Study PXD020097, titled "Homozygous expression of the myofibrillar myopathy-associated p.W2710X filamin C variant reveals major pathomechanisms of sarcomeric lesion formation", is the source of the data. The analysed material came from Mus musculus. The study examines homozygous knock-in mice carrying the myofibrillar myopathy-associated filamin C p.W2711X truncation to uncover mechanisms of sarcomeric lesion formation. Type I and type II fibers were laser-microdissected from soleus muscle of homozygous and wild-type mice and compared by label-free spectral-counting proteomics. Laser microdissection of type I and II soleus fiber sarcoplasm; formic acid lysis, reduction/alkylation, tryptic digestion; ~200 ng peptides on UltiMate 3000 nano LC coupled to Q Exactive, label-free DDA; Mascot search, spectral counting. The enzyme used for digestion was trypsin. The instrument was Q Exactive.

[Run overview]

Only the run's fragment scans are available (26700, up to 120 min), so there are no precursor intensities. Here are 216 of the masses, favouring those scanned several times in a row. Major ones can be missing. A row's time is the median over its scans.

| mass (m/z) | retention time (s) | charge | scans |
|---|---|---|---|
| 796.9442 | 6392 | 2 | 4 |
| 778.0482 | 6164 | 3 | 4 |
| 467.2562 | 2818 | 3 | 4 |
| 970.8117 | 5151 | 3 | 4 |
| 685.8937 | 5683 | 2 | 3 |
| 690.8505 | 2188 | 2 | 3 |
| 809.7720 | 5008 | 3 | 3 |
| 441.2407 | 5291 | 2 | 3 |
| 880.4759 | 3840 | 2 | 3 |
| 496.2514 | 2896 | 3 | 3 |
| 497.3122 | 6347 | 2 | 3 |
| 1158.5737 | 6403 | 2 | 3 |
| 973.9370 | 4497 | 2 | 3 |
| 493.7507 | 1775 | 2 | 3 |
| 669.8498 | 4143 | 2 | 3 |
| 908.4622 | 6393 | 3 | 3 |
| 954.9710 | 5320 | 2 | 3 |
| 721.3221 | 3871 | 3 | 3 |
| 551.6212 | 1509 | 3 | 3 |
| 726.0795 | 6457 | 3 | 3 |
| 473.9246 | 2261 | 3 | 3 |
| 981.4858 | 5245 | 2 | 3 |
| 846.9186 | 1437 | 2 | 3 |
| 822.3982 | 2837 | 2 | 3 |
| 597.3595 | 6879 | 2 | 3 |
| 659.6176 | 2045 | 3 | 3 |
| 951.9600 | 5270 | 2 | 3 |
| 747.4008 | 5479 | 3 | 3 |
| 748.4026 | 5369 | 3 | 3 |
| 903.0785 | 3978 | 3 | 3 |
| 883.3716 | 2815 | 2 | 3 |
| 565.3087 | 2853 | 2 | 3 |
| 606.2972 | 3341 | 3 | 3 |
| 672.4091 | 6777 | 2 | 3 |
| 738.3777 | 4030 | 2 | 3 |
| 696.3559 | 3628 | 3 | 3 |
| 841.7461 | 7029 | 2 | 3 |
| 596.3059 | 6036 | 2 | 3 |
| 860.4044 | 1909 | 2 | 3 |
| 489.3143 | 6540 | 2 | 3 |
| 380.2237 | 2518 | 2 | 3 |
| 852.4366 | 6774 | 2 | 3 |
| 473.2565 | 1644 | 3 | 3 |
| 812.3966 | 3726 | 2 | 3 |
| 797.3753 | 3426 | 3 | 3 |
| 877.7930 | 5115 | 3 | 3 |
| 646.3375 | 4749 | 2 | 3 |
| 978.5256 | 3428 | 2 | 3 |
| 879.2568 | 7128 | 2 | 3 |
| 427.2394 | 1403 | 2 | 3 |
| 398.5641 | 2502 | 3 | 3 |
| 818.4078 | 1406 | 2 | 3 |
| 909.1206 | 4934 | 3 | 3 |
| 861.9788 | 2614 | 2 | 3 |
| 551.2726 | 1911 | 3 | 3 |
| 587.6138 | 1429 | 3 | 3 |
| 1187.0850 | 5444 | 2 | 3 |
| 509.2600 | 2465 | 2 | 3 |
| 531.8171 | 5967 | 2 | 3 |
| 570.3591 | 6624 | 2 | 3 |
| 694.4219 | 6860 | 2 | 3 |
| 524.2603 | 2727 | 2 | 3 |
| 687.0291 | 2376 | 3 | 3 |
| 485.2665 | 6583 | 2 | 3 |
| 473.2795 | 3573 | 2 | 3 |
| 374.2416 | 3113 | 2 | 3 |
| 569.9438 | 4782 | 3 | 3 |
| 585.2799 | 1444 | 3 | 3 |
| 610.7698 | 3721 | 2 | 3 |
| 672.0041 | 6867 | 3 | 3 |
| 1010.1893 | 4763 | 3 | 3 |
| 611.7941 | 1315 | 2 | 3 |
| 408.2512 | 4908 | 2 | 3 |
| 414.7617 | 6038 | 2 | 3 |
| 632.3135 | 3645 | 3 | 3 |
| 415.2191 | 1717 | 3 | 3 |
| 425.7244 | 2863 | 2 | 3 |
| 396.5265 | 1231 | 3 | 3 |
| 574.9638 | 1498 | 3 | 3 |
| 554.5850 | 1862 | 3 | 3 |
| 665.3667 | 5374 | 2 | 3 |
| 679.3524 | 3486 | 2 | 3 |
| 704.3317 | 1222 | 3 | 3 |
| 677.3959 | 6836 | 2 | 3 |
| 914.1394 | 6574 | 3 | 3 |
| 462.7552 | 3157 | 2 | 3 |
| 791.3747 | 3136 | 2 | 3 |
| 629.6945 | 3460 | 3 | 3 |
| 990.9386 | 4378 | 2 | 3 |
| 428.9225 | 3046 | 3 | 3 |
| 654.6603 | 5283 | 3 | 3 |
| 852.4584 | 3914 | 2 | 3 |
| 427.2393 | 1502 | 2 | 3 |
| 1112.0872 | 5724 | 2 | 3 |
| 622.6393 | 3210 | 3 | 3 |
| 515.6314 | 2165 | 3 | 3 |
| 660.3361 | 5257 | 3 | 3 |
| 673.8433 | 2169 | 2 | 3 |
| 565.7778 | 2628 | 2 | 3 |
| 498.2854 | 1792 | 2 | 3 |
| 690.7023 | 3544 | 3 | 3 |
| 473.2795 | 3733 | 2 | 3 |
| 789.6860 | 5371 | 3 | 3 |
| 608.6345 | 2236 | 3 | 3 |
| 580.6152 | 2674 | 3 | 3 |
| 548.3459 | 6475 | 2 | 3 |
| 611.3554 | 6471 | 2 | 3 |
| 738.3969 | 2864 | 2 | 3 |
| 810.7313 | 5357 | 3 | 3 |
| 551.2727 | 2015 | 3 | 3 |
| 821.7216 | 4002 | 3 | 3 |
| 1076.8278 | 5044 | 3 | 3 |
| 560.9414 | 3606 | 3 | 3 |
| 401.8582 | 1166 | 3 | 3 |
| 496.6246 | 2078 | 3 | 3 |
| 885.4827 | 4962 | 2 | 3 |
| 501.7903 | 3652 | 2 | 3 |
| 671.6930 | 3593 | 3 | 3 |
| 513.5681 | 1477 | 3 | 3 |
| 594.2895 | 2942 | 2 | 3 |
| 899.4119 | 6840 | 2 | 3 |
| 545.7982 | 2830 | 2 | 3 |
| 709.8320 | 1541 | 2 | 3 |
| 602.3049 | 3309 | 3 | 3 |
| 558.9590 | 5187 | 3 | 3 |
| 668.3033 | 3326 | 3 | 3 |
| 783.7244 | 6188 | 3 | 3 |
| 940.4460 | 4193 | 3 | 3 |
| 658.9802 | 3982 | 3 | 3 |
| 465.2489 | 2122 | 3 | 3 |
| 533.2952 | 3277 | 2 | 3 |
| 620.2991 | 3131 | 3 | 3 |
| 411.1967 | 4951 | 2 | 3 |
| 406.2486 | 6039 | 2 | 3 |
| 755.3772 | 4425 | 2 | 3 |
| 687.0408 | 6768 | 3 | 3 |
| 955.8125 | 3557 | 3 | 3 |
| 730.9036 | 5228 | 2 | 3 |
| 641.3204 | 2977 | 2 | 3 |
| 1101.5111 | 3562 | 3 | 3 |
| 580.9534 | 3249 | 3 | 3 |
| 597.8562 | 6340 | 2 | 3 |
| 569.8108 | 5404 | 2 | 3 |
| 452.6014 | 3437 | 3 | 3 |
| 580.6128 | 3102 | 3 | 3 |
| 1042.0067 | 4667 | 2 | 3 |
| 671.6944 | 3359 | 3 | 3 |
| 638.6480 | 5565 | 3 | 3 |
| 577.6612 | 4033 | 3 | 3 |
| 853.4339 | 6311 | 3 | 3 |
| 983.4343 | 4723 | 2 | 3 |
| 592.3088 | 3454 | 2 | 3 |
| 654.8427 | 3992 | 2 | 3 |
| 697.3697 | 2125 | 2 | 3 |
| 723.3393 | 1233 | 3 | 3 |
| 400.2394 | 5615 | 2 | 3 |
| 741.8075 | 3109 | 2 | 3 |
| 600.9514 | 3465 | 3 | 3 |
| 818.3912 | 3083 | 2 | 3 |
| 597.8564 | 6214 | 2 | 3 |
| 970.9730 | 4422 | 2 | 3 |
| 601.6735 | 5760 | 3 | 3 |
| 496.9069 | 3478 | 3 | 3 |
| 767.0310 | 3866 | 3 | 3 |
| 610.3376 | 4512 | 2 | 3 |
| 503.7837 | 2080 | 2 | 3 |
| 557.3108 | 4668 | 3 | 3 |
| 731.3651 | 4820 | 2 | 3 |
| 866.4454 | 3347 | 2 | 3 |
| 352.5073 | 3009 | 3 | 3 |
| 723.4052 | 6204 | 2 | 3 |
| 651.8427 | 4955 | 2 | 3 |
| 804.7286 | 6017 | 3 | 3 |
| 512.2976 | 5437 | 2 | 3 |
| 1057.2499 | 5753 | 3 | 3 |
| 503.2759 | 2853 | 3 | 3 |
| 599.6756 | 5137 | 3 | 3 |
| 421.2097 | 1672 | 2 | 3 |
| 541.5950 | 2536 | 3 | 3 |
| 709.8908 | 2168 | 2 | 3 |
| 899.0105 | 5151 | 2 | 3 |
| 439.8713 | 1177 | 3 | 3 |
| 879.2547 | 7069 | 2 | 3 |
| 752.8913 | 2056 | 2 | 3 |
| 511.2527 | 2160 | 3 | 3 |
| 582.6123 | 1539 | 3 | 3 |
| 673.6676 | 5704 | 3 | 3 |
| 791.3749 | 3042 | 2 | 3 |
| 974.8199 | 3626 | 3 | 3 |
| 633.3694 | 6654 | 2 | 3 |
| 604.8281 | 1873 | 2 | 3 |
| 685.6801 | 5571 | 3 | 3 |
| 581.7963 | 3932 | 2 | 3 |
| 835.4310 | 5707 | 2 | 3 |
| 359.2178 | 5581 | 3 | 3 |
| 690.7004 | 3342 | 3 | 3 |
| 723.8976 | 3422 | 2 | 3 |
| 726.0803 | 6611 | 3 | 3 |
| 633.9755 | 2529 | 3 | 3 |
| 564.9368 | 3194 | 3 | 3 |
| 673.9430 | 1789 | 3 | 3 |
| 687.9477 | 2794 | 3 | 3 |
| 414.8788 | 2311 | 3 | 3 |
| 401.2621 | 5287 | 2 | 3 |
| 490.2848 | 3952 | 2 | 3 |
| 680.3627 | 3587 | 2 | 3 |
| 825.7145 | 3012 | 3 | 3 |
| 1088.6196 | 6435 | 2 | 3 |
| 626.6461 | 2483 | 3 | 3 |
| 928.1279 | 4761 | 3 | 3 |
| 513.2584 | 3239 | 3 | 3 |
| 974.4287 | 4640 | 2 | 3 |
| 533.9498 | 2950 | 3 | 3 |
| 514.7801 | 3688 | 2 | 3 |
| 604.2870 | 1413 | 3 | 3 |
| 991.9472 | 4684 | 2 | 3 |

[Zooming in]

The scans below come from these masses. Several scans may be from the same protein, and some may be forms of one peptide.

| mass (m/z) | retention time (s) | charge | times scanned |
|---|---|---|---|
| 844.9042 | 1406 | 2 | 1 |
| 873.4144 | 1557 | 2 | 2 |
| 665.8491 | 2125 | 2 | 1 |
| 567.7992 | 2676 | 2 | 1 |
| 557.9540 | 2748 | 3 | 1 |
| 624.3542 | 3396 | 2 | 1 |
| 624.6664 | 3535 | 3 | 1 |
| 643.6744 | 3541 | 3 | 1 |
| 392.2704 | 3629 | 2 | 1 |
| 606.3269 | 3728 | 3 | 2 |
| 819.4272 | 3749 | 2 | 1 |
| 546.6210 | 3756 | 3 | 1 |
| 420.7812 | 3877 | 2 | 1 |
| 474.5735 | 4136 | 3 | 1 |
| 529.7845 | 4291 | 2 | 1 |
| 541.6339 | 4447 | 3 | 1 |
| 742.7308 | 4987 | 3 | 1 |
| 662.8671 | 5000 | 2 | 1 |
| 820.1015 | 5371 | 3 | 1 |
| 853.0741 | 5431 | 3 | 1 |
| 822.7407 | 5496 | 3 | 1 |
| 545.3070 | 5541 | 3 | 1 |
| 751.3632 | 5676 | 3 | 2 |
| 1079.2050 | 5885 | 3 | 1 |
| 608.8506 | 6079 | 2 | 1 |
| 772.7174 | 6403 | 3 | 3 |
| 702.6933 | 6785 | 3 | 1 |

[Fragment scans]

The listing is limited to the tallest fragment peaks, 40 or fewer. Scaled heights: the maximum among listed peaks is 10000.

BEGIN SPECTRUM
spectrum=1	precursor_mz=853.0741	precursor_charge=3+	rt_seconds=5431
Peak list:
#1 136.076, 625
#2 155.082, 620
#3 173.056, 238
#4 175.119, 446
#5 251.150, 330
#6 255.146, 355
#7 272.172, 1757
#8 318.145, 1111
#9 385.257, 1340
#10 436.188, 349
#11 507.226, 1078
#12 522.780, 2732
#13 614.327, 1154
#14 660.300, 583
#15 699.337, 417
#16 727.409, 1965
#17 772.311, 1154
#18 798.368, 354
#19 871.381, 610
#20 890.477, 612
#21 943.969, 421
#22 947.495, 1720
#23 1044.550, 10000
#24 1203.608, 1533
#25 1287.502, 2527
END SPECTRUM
Peptide: AGAGEVN[Deamidated]GDVGDEDLLPGYLNDIPR
Confidence in the match: 0.75
Other possibilities: nothing close
Assignments:
* 175.12 = y1
* 272.17 = y2
* 385.26 = y3
* 614.33 = y5
* 727.41 = y6
* 890.48 = y7
* 947.50 = y8
* 1044.55 = y9
* 522.78 = y9^2+
* 772.31 = b9
* 871.38 = b10
* 1287.50 = b14
* 255.15 = y2-NH3
* 155.08 = internal PG
* 173.06 = internal N[Deamidated]G
* 318.15 = internal PGY
* 660.30 = internal PGYLND
* 136.08 = imm(Y)

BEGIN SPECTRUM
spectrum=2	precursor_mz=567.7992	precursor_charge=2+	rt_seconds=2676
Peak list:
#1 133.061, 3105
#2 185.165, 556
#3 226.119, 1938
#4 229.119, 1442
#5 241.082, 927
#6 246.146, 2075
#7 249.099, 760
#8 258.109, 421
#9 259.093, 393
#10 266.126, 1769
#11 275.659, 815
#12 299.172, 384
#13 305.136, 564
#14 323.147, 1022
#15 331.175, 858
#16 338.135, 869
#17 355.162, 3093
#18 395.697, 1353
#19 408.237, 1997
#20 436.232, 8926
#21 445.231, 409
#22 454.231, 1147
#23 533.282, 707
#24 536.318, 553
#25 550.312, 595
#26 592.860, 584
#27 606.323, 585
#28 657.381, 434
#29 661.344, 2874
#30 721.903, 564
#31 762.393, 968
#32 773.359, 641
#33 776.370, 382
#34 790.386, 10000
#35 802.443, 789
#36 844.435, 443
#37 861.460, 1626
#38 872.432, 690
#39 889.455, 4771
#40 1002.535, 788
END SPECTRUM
Peptide: HQGLPQEVLN
Confidence in the match: 0.99
Other possibilities: nothing close
Assignments:
* 133.06 = y1
* 246.15 = y2
* 266.13 = b2
* 323.15 = b3
* 436.23 = b4
* 533.28 = b5
* 661.34 = b6
* 331.18 = b6^2+
* 790.39 = b7
* 395.70 = b7^2+
* 889.46 = b8
* 445.23 = b8^2+
* 1002.54 = b9
* 229.12 = y2-NH3
* 249.10 = b2-NH3
* 305.14 = b3-H2O
* 773.36 = b7-NH3
* 872.43 = b8-NH3
* 408.24 = a4
* 762.39 = a7
* 861.46 = a8
* 226.12 = internal PQ
* 258.11 = internal QE
* 299.17 = internal QGL
* 355.16 = internal PQE
* 454.23 = internal PQEV

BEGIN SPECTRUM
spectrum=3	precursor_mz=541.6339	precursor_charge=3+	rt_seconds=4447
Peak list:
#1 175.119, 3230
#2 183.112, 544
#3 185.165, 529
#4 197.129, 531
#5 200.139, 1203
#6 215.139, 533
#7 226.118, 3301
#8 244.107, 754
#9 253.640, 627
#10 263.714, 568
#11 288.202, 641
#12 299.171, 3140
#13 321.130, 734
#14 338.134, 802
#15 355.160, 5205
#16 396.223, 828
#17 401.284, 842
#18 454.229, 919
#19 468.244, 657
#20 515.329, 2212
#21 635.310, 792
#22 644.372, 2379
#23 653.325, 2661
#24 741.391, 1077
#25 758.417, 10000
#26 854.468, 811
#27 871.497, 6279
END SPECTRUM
Peptide: QGLPQEVLNENLLR
Confidence in the match: 0.99
Other possibilities: nothing close
Assignments:
* 175.12 = y1
* 288.20 = y2
* 401.28 = y3
* 515.33 = y4
* 644.37 = y5
* 758.42 = y6
* 871.50 = y7
* 299.17 = b3
* 396.22 = b4
* 653.33 = b6
* 741.39 = y6-NH3
* 854.47 = y7-NH3
* 635.31 = b6-H2O
* 226.12 = internal PQ
* 355.16 = internal PQE
* 454.23 = internal PQEV
* 468.24 = internal LPQE

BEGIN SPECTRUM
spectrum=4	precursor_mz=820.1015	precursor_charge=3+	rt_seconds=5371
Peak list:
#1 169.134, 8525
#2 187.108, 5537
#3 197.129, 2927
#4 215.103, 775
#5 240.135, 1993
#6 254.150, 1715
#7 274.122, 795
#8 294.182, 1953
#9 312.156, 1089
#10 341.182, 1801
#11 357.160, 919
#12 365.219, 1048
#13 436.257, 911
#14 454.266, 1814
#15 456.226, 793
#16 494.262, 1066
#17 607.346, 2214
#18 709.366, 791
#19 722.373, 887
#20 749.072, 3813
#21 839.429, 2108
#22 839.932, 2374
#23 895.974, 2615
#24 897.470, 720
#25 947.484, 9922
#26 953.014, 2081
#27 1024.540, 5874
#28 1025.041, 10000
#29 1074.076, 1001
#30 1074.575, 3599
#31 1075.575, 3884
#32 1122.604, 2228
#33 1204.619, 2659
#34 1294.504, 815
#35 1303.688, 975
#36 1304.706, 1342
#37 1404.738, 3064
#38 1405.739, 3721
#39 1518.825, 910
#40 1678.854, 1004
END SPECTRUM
Peptide: DVPVGSIIC[Carbamidomethyl]ITVEKPQDIEAFK
Confidence in the match: 0.99
Other possibilities: nothing close
Assignments:
* 294.18 = y2
* 365.22 = y3
* 494.26 = y4
* 607.35 = y5
* 722.37 = y6
* 947.48 = y8
* 1075.58 = y9
* 1204.62 = y10
* 1303.69 = y11
* 1404.74 = y12
* 839.43 = y14^2+
* 895.97 = y15^2+
* 1024.54 = y18^2+
* 1074.08 = y19^2+
* 1122.60 = y20^2+
* 215.10 = b2
* 312.16 = b3
* 187.11 = a2
* 169.13 = internal VP-CO
* 197.13 = internal VP
* 254.15 = internal PVG
* 274.12 = internal IC[Carbamidomethyl]
* 341.18 = internal PVGS
* 454.27 = internal VEKP
* 839.93 = y14^2+ M+1
* 1025.04 = y18^2+ M+1
* 1405.74 = y12 M+1

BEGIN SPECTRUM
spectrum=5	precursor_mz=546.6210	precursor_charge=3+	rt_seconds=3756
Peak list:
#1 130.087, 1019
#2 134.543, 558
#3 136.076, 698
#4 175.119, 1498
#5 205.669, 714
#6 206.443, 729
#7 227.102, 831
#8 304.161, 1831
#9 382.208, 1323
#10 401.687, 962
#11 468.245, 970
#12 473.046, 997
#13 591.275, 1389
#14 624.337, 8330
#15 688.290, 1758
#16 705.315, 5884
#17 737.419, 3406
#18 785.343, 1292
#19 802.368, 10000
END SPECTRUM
Peptide: [Carbamidomethyl]-VPQLEIVPNSAEER
Confidence in the match: 0.75
Other possibilities: nothing close
Assignments:
* 175.12 = y1
* 304.16 = y2
* 591.28 = y5
* 705.32 = y6
* 802.37 = y7
* 401.69 = y7^2+
* 382.21 = b3
* 624.34 = b5
* 737.42 = b6
* 688.29 = y6-NH3
* 785.34 = y7-NH3
* 468.25 = internal PQLE

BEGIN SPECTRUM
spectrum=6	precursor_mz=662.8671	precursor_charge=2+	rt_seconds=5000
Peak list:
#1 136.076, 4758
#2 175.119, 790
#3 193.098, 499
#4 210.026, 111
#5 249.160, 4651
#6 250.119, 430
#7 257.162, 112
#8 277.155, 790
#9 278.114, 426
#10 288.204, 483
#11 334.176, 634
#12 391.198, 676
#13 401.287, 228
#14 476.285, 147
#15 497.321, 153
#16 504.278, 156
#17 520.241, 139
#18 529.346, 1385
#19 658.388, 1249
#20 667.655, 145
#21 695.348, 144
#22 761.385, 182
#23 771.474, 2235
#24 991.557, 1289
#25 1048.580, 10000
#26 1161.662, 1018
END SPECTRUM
Peptide: unknown

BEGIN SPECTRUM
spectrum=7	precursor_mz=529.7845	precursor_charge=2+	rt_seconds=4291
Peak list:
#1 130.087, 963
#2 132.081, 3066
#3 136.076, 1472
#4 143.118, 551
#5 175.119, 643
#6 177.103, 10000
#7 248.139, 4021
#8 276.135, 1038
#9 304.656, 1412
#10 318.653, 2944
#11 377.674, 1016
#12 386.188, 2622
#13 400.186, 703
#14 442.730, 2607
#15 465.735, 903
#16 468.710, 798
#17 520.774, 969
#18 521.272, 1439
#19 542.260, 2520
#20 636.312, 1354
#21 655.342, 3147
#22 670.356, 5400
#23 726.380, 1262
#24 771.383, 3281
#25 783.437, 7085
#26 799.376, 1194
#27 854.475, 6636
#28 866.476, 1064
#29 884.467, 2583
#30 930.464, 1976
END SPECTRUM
Peptide: unidentified

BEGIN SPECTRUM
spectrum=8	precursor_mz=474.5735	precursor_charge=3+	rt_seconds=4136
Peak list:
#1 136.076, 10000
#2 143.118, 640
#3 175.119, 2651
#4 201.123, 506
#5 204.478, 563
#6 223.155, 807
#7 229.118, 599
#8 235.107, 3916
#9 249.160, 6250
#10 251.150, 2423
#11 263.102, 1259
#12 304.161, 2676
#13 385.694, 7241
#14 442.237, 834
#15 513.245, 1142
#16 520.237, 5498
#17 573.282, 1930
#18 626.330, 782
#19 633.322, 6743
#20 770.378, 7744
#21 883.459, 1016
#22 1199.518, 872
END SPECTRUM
Peptide: YIDFLHLSEER
Confidence in the match: 0.99
Other possibilities: nothing close
Assignments:
* 175.12 = y1
* 304.16 = y2
* 520.24 = y4
* 633.32 = y5
* 770.38 = y6
* 385.69 = y6^2+
* 883.46 = y7
* 442.24 = y7^2+
* 573.28 = y9^2+
* 249.16 = a2
* 201.12 = internal LS
* 223.16 = internal LH-CO
* 229.12 = internal ID
* 235.11 = internal DF-CO
* 251.15 = internal LH
* 263.10 = internal DF
* 513.25 = internal DFLH
* 136.08 = imm(Y)

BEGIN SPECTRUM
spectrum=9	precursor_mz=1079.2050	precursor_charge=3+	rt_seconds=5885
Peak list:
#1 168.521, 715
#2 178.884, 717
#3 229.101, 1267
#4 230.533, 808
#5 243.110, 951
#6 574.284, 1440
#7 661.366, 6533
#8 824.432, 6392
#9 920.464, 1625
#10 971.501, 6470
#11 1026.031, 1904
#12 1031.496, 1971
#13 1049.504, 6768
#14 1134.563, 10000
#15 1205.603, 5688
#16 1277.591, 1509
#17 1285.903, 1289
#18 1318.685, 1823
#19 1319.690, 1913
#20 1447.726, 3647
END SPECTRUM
Peptide: EGIHAQQK[Formyl]EPMIGVNQELAYFYPELFR
Confidence in the match: 0.40
Other possibilities: nothing close
Assignments:
* 661.37 = y5
* 824.43 = y6
* 971.50 = y7
* 1134.56 = y8
* 1205.60 = y9
* 1318.69 = y10
* 920.46 = b8
* 1049.50 = b9
* 1277.59 = b11
* 1031.50 = b9-H2O
* 229.10 = internal PM
* 243.11 = internal NQ
* 1319.69 = y10 M+1

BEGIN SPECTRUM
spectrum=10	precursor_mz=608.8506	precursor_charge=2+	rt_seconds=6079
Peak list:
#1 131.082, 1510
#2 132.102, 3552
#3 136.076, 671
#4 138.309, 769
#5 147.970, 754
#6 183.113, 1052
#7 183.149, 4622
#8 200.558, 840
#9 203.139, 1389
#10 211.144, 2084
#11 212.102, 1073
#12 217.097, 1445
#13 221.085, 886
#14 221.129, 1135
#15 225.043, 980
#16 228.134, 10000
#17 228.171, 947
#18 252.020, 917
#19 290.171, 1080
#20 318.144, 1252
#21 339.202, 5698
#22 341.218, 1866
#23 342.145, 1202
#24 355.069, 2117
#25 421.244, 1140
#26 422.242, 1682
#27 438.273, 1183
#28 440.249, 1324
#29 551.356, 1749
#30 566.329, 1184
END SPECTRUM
Peptide: INLPIQTFSAL
Confidence in the match: 0.99
Other possibilities: nothing close
Assignments:
* 132.10 = y1
* 203.14 = y2
* 290.17 = y3
* 228.13 = b2
* 341.22 = b3
* 438.27 = b4
* 551.36 = b5
* 421.24 = b4-NH3
* 339.20 = internal PIQ
* 440.25 = internal PIQT

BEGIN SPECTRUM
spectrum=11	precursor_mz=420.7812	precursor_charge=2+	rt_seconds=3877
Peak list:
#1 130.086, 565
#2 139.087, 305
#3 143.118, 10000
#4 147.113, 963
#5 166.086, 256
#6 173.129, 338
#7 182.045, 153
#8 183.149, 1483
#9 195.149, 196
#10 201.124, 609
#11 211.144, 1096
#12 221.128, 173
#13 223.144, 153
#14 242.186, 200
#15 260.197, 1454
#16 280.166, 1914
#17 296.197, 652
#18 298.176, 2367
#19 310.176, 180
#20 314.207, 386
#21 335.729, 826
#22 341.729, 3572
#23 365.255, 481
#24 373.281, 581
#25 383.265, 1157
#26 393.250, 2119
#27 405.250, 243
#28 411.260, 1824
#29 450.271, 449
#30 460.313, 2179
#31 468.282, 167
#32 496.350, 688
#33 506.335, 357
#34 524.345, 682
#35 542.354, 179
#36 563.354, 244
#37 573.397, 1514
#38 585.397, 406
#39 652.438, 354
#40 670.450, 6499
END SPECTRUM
Peptide: [Carbamidomethyl]-LPLSLLK
Confidence in the match: 0.45
Other possibilities: [Carbamidomethyl]-LPISLLK 0.45
These differ only by I and L, which have the same mass.
Assignments for the leading candidate:
* 147.11 = y1
* 260.20 = y2
* 373.28 = y3
* 460.31 = y4
* 573.40 = y5
* 670.45 = y6
* 335.73 = y6^2+
* 468.28 = b4
* 130.09 = y1-NH3
* 242.19 = y2-H2O
* 652.44 = y6-H2O
* 450.27 = b4-H2O
* 563.35 = b5-H2O
* 143.12 = a1
* 173.13 = internal LS-CO
* 183.15 = internal PL-CO
* 201.12 = internal LS
* 211.14 = internal PL
* 280.17 = internal PLS-H2O
* 296.20 = internal LSL-H2O
* 298.18 = internal PLS
* 314.21 = internal LSL
* 411.26 = internal PLSL
* 524.35 = internal PLSLL

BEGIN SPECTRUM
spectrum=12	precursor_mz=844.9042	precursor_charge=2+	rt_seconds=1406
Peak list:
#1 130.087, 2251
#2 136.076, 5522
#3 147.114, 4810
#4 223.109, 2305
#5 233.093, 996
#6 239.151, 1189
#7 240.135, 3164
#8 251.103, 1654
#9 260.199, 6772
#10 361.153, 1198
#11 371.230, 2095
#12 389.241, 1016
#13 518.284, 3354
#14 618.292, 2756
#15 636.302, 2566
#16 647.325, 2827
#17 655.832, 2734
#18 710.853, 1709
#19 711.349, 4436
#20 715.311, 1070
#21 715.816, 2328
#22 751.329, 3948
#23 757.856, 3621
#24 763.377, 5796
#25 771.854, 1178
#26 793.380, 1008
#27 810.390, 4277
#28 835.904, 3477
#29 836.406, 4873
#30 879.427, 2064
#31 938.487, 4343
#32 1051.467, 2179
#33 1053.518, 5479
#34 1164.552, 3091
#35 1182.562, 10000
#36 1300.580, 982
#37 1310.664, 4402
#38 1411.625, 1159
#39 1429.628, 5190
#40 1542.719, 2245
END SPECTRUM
Peptide: YSQKEDKYEEEIK
Confidence in the match: 0.99
Other possibilities: nothing close
Assignments:
* 147.11 = y1
* 260.20 = y2
* 389.24 = y3
* 518.28 = y4
* 647.33 = y5
* 810.39 = y6
* 938.49 = y7
* 1053.52 = y8
* 1182.56 = y9
* 1310.66 = y10
* 655.83 = y10^2+
* 763.38 = y12^2+
* 251.10 = b2
* 636.30 = b5
* 751.33 = b6
* 879.43 = b7
* 1300.58 = b10
* 1429.63 = b11
* 715.31 = b11^2+
* 1542.72 = b12
* 771.85 = b12^2+
* 130.09 = y1-NH3
* 371.23 = y3-H2O
* 1164.55 = y9-H2O
* 710.85 = y11-H2O^2+
* 711.35 = y11-NH3^2+
* 233.09 = b2-H2O
* 361.15 = b3-H2O
* 618.29 = b5-H2O
* 1411.63 = b11-H2O
* 223.11 = a2
* 835.90 = precursor-H2O^2+
* 836.41 = precursor-NH3^2+
* 136.08 = imm(Y)

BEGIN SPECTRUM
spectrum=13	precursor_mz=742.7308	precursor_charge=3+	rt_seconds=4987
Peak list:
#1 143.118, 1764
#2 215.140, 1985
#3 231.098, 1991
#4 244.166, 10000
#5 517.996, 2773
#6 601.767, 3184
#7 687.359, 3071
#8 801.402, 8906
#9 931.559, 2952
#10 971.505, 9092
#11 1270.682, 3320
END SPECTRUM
Peptide: [Carbamidomethyl]-RPFTQNLGLEELGIELDPK
Confidence in the match: 0.35
Other possibilities: nothing close
Assignments:
* 244.17 = y2
* 687.36 = b5
* 801.40 = b6
* 971.51 = b8

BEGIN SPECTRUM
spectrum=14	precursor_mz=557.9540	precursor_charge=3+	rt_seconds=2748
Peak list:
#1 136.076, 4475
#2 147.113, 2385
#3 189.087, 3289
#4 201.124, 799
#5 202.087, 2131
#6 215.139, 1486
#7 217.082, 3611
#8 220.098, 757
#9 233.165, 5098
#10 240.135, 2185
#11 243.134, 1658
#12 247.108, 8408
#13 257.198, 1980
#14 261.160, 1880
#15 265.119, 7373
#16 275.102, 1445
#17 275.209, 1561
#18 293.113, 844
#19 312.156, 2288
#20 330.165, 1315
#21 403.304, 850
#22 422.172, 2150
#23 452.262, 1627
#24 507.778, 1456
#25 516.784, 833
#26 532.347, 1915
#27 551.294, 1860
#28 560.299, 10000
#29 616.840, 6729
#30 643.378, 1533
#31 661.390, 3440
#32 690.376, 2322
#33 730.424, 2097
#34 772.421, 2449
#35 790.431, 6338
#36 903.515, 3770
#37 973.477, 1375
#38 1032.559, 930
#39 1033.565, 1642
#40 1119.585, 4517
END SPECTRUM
Peptide: EYFLSEIEEEKKK
Confidence in the match: 0.99
Other possibilities: nothing close
Assignments:
* 147.11 = y1
* 275.21 = y2
* 403.30 = y3
* 532.35 = y4
* 661.39 = y5
* 790.43 = y6
* 903.52 = y7
* 452.26 = y7^2+
* 1032.56 = y8
* 516.78 = y8^2+
* 1119.59 = y9
* 560.30 = y9^2+
* 616.84 = y10^2+
* 690.38 = y11^2+
* 293.11 = b2
* 257.20 = y2-H2O
* 643.38 = y5-H2O
* 772.42 = y6-H2O
* 507.78 = y8-H2O^2+
* 551.29 = y9-H2O^2+
* 275.10 = b2-H2O
* 422.17 = b3-H2O
* 265.12 = a2
* 189.09 = internal SE-CO
* 201.12 = internal LS
* 215.14 = internal EI-CO
* 217.08 = internal SE
* 233.17 = internal FL-CO
* 243.13 = internal EI
* 261.16 = internal FL
* 312.16 = internal LSE-H2O
* 330.17 = internal LSE
* 136.08 = imm(Y)

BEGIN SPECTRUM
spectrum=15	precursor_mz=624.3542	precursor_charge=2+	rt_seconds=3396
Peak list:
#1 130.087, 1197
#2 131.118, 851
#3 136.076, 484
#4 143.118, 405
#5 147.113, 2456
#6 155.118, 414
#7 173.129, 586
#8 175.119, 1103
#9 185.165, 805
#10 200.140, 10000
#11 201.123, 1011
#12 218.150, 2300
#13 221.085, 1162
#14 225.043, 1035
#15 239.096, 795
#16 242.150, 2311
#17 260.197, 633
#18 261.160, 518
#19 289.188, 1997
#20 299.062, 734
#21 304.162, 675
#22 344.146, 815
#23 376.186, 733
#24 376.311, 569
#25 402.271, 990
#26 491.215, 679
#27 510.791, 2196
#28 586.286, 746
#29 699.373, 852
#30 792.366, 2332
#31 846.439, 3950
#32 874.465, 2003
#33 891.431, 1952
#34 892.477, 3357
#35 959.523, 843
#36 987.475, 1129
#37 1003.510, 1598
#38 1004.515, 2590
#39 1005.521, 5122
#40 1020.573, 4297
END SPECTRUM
Peptide: [Carbamidomethyl]-GLKDDLFLAAK
Confidence in the match: 0.65
Other possibilities: nothing close
Assignments:
* 147.11 = y1
* 218.15 = y2
* 289.19 = y3
* 402.27 = y4
* 892.48 = y8
* 1020.57 = y9
* 510.79 = y9^2+
* 586.29 = b5
* 699.37 = b6
* 846.44 = b7
* 959.52 = b8
* 130.09 = y1-NH3
* 201.12 = y2-NH3
* 874.47 = y8-H2O
* 200.14 = a2
* 261.16 = internal LF
* 344.15 = internal DDL
* 376.19 = internal DLF
* 491.22 = internal DDLF

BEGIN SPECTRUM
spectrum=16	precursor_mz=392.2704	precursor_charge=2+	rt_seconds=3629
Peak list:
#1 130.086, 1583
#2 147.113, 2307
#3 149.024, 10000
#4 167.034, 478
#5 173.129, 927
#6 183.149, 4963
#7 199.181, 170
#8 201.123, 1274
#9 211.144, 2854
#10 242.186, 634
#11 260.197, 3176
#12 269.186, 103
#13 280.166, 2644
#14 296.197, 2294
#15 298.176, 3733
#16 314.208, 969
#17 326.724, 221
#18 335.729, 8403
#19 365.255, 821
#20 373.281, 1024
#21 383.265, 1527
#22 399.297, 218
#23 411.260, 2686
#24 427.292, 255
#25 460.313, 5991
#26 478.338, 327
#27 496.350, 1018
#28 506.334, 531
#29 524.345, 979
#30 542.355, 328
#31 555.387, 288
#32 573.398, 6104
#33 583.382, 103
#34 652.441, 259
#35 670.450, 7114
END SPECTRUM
Peptide: LPLSLLK
Confidence in the match: 0.45
Other possibilities: LPISLLK 0.45
These differ only by I and L, which have the same mass.
Assignments for the leading candidate:
* 147.11 = y1
* 260.20 = y2
* 373.28 = y3
* 460.31 = y4
* 573.40 = y5
* 670.45 = y6
* 335.73 = y6^2+
* 211.14 = b2
* 411.26 = b4
* 524.35 = b5
* 130.09 = y1-NH3
* 242.19 = y2-H2O
* 555.39 = y5-H2O
* 652.44 = y6-H2O
* 326.72 = y6-H2O^2+
* 506.33 = b5-H2O
* 183.15 = a2
* 496.35 = a5
* 383.27 = precursor-H2O^2+
* 173.13 = internal LS-CO
* 201.12 = internal LS
* 280.17 = internal PLS-H2O
* 296.20 = internal LSL-H2O
* 298.18 = internal PLS
* 314.21 = internal LSL
* 427.29 = internal LSLL

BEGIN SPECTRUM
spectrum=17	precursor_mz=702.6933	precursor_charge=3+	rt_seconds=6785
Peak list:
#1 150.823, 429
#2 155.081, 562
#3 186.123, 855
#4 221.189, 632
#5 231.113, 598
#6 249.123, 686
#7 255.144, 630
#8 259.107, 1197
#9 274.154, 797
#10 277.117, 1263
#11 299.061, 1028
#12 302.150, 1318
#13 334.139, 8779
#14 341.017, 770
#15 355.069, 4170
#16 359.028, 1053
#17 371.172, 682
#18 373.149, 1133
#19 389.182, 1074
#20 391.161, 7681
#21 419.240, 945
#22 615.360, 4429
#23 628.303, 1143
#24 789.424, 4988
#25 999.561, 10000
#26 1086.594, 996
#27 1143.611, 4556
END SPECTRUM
Peptide: [Formyl]-TFGGAPGFSLGSPLSSPVFPR
Confidence in the match: 0.40
Other possibilities: nothing close
Assignments:
* 419.24 = y3
* 615.36 = y5
* 789.42 = y7
* 999.56 = y9
* 1086.59 = y10
* 1143.61 = y11
* 277.12 = b2
* 334.14 = b3
* 391.16 = b4
* 255.14 = y2-NH3
* 259.11 = b2-H2O
* 373.15 = b4-H2O
* 249.12 = a2
* 155.08 = internal PG
* 302.15 = internal PGF
* 389.18 = internal PGFS

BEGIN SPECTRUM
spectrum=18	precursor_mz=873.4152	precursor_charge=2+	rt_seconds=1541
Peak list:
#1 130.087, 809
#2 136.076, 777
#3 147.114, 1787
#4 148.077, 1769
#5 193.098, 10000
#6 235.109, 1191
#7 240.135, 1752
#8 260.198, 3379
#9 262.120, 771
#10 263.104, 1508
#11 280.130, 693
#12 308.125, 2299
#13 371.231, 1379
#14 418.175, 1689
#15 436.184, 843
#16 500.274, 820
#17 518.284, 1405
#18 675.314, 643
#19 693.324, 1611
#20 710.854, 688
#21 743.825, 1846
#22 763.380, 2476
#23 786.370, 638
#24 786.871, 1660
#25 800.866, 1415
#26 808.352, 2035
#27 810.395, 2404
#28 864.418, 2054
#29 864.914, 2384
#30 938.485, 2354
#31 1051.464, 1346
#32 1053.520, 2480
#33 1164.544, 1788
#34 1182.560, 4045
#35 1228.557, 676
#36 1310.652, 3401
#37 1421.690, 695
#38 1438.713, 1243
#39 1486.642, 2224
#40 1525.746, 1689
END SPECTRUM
Compared with scan 12, this peptide measures about 57.02 Da heavier. Recurring here: that scan's y2, y4, y6, y7, y8, y9, y10 and y12^2+. Moved by the same mass, divided by the ion's charge: that scan's b2 to 308.13, b5 to 693.32, b6 to 808.35, b11 to 1486.64, b11^2+ to 743.83.
Peptide: [Carbamidomethyl]-YSQKEDKYEEEIK
Confidence in the match: 0.90
Other possibilities: nothing close
Assignments:
* 147.11 = y1
* 260.20 = y2
* 518.28 = y4
* 810.40 = y6
* 938.49 = y7
* 1053.52 = y8
* 1182.56 = y9
* 1310.65 = y10
* 1438.71 = y11
* 1525.75 = y12
* 763.38 = y12^2+
* 308.13 = b2
* 436.18 = b3
* 693.32 = b5
* 808.35 = b6
* 1228.56 = b9
* 1486.64 = b11
* 743.83 = b11^2+
* 130.09 = y1-NH3
* 371.23 = y3-H2O
* 500.27 = y4-H2O
* 1164.54 = y9-H2O
* 1421.69 = y11-NH3
* 710.85 = y11-H2O^2+
* 418.18 = b3-H2O
* 675.31 = b5-H2O
* 193.10 = a1
* 280.13 = a2
* 864.42 = precursor-H2O^2+
* 864.91 = precursor-NH3^2+
* 136.08 = imm(Y)

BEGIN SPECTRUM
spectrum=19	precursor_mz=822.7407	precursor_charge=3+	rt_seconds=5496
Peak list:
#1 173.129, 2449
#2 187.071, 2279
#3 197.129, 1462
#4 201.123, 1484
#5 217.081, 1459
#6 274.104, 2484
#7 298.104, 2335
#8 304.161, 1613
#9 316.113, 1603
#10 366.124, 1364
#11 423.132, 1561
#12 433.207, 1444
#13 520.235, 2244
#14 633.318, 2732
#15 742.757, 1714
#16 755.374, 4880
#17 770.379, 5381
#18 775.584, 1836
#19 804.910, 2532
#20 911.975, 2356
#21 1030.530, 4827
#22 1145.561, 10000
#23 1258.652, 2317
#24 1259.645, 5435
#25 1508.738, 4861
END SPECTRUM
Against scan 8, the neutral mass is about 1044.50 Da heavier. Shared peaks include scan 8's y2, y4, y5 and y6.
Peptide: ISEGEELTVSYIDFLHLSEER
Confidence in the match: 0.99
Other possibilities: nothing close
Assignments:
* 304.16 = y2
* 433.21 = y3
* 520.24 = y4
* 633.32 = y5
* 770.38 = y6
* 1030.53 = y8
* 1145.56 = y9
* 1258.65 = y10
* 1508.74 = y12
* 201.12 = b2
* 173.13 = a2
* 187.07 = internal EG
* 217.08 = internal SE
* 274.10 = internal SEG
* 298.10 = internal EGE-H2O
* 316.11 = internal EGE

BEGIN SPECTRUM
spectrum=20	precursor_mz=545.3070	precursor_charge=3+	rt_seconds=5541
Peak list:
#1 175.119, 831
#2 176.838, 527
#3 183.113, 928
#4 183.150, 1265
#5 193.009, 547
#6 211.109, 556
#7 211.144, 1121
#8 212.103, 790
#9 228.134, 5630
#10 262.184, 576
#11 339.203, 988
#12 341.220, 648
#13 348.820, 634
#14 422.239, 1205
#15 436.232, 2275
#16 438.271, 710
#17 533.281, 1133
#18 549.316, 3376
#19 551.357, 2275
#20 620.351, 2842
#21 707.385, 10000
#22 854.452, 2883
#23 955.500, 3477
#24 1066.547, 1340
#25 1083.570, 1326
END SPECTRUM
Compared with scan 10, this peptide measures about 417.21 Da heavier. Recurring here: scan 10's b2, b3, b4 and b5. Shifted by that mass: that scan's y1 to 549.32 (y4 here), y2 to 620.35 (y5 here), y3 to 707.39 (y6 here).
Peptide: INLPIQTFSALNFR
Confidence in the match: 0.99
Other possibilities: nothing close
Assignments:
* 175.12 = y1
* 436.23 = y3
* 549.32 = y4
* 620.35 = y5
* 707.39 = y6
* 854.45 = y7
* 955.50 = y8
* 1083.57 = y9
* 228.13 = b2
* 341.22 = b3
* 438.27 = b4
* 551.36 = b5
* 1066.55 = y9-NH3
* 533.28 = y9-H2O^2+
* 211.11 = b2-NH3
* 183.15 = internal LP-CO
* 211.14 = internal LP
* 339.20 = internal PIQ

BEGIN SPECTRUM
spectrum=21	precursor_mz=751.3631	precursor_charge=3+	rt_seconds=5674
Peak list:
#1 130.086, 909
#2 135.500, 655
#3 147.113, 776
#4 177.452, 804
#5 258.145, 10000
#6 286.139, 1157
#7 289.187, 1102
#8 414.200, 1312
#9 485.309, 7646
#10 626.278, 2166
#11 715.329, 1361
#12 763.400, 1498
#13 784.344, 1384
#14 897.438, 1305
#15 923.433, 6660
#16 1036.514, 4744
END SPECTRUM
Peptide: [Carbamidomethyl]-DLQTEASLDSVLC[Carbamidomethyl]YDPVAAK
Confidence in the match: 0.35
Other possibilities: nothing close
Assignments:
* 147.11 = y1
* 289.19 = y3
* 485.31 = y5
* 763.40 = y7
* 923.43 = y8
* 1036.51 = y9
* 286.14 = b2
* 414.20 = b3
* 715.33 = b6
* 130.09 = y1-NH3
* 626.28 = b5-H2O
* 784.34 = b7-H2O
* 897.44 = b8-H2O
* 258.15 = a2

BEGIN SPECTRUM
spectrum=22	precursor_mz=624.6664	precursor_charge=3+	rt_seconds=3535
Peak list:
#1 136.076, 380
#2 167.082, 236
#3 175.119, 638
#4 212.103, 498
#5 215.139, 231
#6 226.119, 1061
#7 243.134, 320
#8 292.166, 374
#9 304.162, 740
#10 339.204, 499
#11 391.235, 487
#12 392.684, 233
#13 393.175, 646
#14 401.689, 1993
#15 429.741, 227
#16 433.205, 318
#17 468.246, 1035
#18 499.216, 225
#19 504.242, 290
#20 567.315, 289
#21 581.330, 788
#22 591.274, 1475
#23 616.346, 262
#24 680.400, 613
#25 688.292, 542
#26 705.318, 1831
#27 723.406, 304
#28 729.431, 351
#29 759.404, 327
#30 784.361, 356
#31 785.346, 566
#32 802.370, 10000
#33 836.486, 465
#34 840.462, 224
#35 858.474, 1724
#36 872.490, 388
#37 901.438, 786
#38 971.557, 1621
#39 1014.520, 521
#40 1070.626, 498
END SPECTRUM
Peptide: YKVPQLEIVPNSAEER
Confidence in the match: 0.99
Other possibilities: nothing close
Assignments:
* 175.12 = y1
* 304.16 = y2
* 433.21 = y3
* 504.24 = y4
* 591.27 = y5
* 705.32 = y6
* 802.37 = y7
* 401.69 = y7^2+
* 901.44 = y8
* 1014.52 = y9
* 292.17 = b2
* 391.24 = b3
* 616.35 = b5
* 729.43 = b6
* 858.47 = b7
* 429.74 = b7^2+
* 971.56 = b8
* 1070.63 = b9
* 688.29 = y6-NH3
* 784.36 = y7-H2O
* 785.35 = y7-NH3
* 392.68 = y7-H2O^2+
* 393.18 = y7-NH3^2+
* 840.46 = b7-H2O
* 212.10 = internal PN
* 215.14 = internal LE-CO
* 226.12 = internal PQ
* 243.13 = internal LE
* 339.20 = internal PQL
* 468.25 = internal PQLE
* 499.22 = internal PNSAE
* 581.33 = internal PQLEI
* 680.40 = internal PQLEIV
* 136.08 = imm(Y)

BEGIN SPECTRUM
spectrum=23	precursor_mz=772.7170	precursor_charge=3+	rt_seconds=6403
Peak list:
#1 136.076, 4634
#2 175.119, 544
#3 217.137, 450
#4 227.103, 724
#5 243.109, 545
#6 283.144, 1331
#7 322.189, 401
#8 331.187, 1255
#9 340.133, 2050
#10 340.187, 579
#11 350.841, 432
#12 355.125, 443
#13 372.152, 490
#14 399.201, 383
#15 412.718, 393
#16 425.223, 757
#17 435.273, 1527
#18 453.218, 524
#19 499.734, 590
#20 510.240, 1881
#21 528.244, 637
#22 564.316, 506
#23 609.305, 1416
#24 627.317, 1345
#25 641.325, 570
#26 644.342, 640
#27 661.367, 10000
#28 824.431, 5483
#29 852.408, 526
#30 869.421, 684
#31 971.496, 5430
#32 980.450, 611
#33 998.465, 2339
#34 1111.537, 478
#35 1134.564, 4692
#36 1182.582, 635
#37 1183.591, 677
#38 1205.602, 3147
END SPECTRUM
Peptide: EPMIGVNQELAYFYPELFR
Confidence in the match: 0.99
Other possibilities: nothing close
Assignments:
* 175.12 = y1
* 322.19 = y2
* 435.27 = y3
* 564.32 = y4
* 661.37 = y5
* 331.19 = y5^2+
* 824.43 = y6
* 412.72 = y6^2+
* 971.50 = y7
* 1134.56 = y8
* 1205.60 = y9
* 227.10 = b2
* 528.24 = b5
* 627.32 = b6
* 869.42 = b8
* 998.47 = b9
* 1111.54 = b10
* 1182.58 = b11
* 644.34 = y5-NH3
* 340.13 = b3-H2O
* 453.22 = b4-H2O
* 510.24 = b5-H2O
* 609.31 = b6-H2O
* 980.45 = b9-H2O
* 243.11 = internal NQ
* 340.19 = internal PEL
* 372.15 = internal NQE
* 399.20 = internal GVNQ
* 136.08 = imm(Y)
* 1183.59 = b11 M+1

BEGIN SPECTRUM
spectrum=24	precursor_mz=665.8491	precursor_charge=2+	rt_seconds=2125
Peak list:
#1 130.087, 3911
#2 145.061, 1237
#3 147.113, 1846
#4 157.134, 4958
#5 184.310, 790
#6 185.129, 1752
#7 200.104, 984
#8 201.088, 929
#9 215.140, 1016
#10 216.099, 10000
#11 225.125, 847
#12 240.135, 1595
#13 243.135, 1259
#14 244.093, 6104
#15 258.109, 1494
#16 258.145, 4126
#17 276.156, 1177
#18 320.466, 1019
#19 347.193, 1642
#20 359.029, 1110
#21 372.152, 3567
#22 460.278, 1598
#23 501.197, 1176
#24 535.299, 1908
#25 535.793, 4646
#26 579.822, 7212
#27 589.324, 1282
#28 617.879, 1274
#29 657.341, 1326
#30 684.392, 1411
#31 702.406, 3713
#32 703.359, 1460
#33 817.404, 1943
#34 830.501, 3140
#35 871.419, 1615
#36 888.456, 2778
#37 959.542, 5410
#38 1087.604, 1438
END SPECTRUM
Peptide: [Carbamidomethyl]-DAQEKLELAEK
Confidence in the match: 0.90
Other possibilities: nothing close
Assignments:
* 147.11 = y1
* 276.16 = y2
* 347.19 = y3
* 460.28 = y4
* 589.32 = y5
* 702.41 = y6
* 830.50 = y7
* 959.54 = y8
* 1087.60 = y9
* 579.82 = y10^2+
* 244.09 = b2
* 372.15 = b3
* 501.20 = b4
* 871.42 = b7
* 130.09 = y1-NH3
* 258.15 = y2-H2O
* 684.39 = y6-H2O
* 535.30 = y9-H2O^2+
* 535.79 = y9-NH3^2+
* 145.06 = a1
* 216.10 = a2
* 657.34 = precursor-NH3^2+
* 157.13 = internal LA-CO
* 185.13 = internal LA
* 200.10 = internal AQ
* 201.09 = internal AE
* 215.14 = internal LE-CO
* 225.13 = internal LE-H2O
* 243.14 = internal LE
* 258.11 = internal QE

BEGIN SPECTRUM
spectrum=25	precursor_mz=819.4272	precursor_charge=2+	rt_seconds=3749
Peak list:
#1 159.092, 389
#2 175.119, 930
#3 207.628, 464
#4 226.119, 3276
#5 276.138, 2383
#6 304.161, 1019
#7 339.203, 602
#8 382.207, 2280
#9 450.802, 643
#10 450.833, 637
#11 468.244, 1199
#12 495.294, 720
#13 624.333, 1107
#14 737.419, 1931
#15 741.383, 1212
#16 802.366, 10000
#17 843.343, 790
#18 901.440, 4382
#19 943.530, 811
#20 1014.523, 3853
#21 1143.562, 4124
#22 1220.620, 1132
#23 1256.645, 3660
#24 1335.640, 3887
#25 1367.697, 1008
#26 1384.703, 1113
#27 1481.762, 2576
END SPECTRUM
Compared with scan 22, the neutral mass is about 234.14 Da lighter. Recurring here: scan 22's y1, y2, y7, y8 and y9. Moved by the same mass: that scan's b5 to 382.21 (b3 here), b6 to 495.29 (b4 here), b7 to 624.33 (b5 here), b8 to 737.42 (b6 here).
Peptide: [Carbamidomethyl]-VPQLEIVPNSAEER
Confidence in the match: 0.85
Other possibilities: nothing close
Assignments:
* 175.12 = y1
* 304.16 = y2
* 802.37 = y7
* 901.44 = y8
* 1014.52 = y9
* 1143.56 = y10
* 1256.65 = y11
* 1384.70 = y12
* 1481.76 = y13
* 741.38 = y13^2+
* 382.21 = b3
* 495.29 = b4
* 624.33 = b5
* 737.42 = b6
* 226.12 = internal PQ
* 339.20 = internal PQL
* 468.24 = internal PQLE

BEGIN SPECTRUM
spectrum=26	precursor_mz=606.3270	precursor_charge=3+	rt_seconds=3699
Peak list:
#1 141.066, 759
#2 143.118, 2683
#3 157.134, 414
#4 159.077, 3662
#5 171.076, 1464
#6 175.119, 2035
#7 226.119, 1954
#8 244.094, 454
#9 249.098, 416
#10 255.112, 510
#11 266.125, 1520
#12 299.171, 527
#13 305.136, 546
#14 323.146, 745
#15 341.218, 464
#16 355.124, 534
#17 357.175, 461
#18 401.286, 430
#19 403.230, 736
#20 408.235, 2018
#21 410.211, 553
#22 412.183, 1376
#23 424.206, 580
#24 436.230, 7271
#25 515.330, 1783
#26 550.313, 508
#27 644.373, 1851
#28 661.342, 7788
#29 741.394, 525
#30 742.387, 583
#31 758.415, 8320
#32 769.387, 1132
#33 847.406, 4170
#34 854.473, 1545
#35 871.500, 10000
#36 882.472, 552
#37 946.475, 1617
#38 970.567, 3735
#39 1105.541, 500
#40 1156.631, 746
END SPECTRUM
Against scan 3, the neutral mass is about 194.08 Da heavier. The peaks in common include scan 3's y1, y3, y4, y5, y6 and y7. Moved by the same mass: scan 3's b6 to 847.41 (b7 here).
Peptide: HQGLPQE[Carbamidomethyl]VLNENLLR
Confidence in the match: 0.90
Other possibilities: nothing close
Assignments:
* 175.12 = y1
* 401.29 = y3
* 515.33 = y4
* 644.37 = y5
* 758.42 = y6
* 871.50 = y7
* 970.57 = y8
* 1156.63 = y9
* 266.13 = b2
* 323.15 = b3
* 436.23 = b4
* 661.34 = b6
* 847.41 = b7
* 424.21 = b7^2+
* 946.48 = b8
* 741.39 = y6-NH3
* 854.47 = y7-NH3
* 249.10 = b2-NH3
* 305.14 = b3-H2O
* 408.24 = a4
* 226.12 = internal PQ
* 244.09 = internal NE
* 299.17 = internal QGL
* 341.22 = internal NLL
* 357.18 = internal LNE
* 412.18 = internal PQE[Carbamidomethyl]

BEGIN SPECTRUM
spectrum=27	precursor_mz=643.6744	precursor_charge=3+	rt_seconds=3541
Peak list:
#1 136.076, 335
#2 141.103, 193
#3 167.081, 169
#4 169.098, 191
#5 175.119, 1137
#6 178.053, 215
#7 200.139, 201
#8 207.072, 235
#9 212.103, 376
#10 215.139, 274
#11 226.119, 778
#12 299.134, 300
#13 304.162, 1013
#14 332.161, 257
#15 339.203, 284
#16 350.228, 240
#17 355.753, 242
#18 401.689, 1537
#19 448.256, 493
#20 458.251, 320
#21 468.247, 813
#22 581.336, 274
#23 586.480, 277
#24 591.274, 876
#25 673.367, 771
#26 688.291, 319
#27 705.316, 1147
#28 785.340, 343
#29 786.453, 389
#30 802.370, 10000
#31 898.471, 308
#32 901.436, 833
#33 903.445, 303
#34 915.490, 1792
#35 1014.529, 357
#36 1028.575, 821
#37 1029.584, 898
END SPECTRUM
Compared with scan 22, this peptide measures about 57.02 Da heavier. Shared peaks include scan 22's y1, y2, y5, y6, y7, y7^2+, y8 and y9. Shifted by that mass, divided by the ion's charge: scan 22's b3 to 448.26, b5 to 673.37, b6 to 786.45, b7 to 915.49, b7^2+ to 458.25.
Peptide: [Carbamidomethyl]-YKVPQLEIVPNSAEER
Confidence in the match: 0.70
Other possibilities: nothing close
Assignments:
* 175.12 = y1
* 304.16 = y2
* 591.27 = y5
* 705.32 = y6
* 802.37 = y7
* 401.69 = y7^2+
* 901.44 = y8
* 1014.53 = y9
* 448.26 = b3
* 673.37 = b5
* 786.45 = b6
* 915.49 = b7
* 458.25 = b7^2+
* 1028.58 = b8
* 688.29 = y6-NH3
* 785.34 = y7-NH3
* 332.16 = b2-NH3
* 898.47 = b7-NH3
* 212.10 = internal PN
* 226.12 = internal PQ
* 299.13 = internal PNS
* 339.20 = internal PQL
* 468.25 = internal PQLE
* 136.08 = imm(Y)
* 1029.58 = b8 M+1

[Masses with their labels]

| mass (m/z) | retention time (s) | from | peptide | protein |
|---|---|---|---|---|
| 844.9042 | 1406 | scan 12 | YSQKEDKYEEEIK | Tpm1 (or a close relative) |
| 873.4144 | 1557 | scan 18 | [Carbamidomethyl]-YSQKEDKYEEEIK | Tpm1 (or a close relative) |
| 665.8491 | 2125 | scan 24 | [Carbamidomethyl]-DAQEKLELAEK | Tpm1 (or a close relative) |
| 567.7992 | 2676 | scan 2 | HQGLPQEVLN | CSN1S1 of Bos taurus, a contaminant |
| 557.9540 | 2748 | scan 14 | EYFLSEIEEEKKK | Klhl41 |
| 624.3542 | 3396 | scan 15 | [Carbamidomethyl]-GLKDDLFLAAK (uncertain) | Smyd1, if the peptide is right |
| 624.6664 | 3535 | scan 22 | YKVPQLEIVPNSAEER | CSN1S1 of Bos taurus, a contaminant |
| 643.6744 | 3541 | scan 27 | [Carbamidomethyl]-YKVPQLEIVPNSAEER (uncertain) | CSN1S1 of Bos taurus, a contaminant, if the peptide is right |
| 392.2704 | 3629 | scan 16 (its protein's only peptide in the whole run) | LPLSLLK (I or L uncertain) | Slc38a4 (or a close relative) (rests on one peptide) |
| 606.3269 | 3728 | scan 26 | HQGLPQE[Carbamidomethyl]VLNENLLR | CSN1S1 of Bos taurus, a contaminant |
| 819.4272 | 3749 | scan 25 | [Carbamidomethyl]-VPQLEIVPNSAEER | CSN1S1 of Bos taurus, a contaminant |
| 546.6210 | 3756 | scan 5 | [Carbamidomethyl]-VPQLEIVPNSAEER (uncertain) | CSN1S1 of Bos taurus, a contaminant, if the peptide is right |
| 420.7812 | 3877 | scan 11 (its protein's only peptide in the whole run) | [Carbamidomethyl]-LPLSLLK (I or L uncertain) | Slc38a4 (or a close relative) (rests on one peptide) |
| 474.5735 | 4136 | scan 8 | YIDFLHLSEER | Smyd1 |
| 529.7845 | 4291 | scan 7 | unknown | - |
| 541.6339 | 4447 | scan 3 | QGLPQEVLNENLLR | CSN1S1 of Bos taurus, a contaminant |
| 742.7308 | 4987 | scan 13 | [Carbamidomethyl]-RPFTQNLGLEELGIELDPK (only a guess) | Dld, if the peptide is right |
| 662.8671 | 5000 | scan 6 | unknown | - |
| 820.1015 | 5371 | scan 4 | DVPVGSIIC[Carbamidomethyl]ITVEKPQDIEAFK | Dlat |
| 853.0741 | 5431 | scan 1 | AGAGEVN[Deamidated]GDVGDEDLLPGYLNDIPR (uncertain) | Klhl41, if the peptide is right |
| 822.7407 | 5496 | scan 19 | ISEGEELTVSYIDFLHLSEER | Smyd1 |
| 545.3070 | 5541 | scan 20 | INLPIQTFSALNFR | Des |
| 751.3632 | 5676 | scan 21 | [Carbamidomethyl]-DLQTEASLDSVLC[Carbamidomethyl]YDPVAAK (only a guess) | Klhl41, if the peptide is right |
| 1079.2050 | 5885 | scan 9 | EGIHAQQK[Formyl]EPMIGVNQELAYFYPELFR (only a guess) | CSN1S1 of Bos taurus, a contaminant, if the peptide is right |
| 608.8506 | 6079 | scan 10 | INLPIQTFSAL | Des |
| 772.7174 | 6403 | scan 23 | EPMIGVNQELAYFYPELFR | CSN1S1 of Bos taurus, a contaminant |
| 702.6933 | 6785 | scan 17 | [Formyl]-TFGGAPGFSLGSPLSSPVFPR (only a guess) | Des, if the peptide is right |

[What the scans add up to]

- Scans 2, 3, 22, 23, 25 and 26: 6 peptides of Alpha-S1-casein (CSN1S1, P02662, Bos taurus), a common contaminant. These scans cover residues 23-37, 119-134 and 148-166 of its 214 residues. Scans 5, 9 and 27 may belong here too.
- Scans 8 and 19: 2 peptides of Histone-lysine N-methyltransferase Smyd1 (Smyd1, P97443). These scans cover residues 242-262 of its 490 residues. Scan 15 may belong here too.
- Scans 10 and 20: 2 peptides of Desmin (Des, P31001). These scans cover residues 415-428 of its 469 residues. Scan 17 may belong here too.
- Scans 12, 18 and 24: 2 peptides of Tropomyosin alpha-1 chain (Tpm1, P58771). These scans cover residues 66-76 and 214-226 of its 284 residues. Each could also come from a close relative.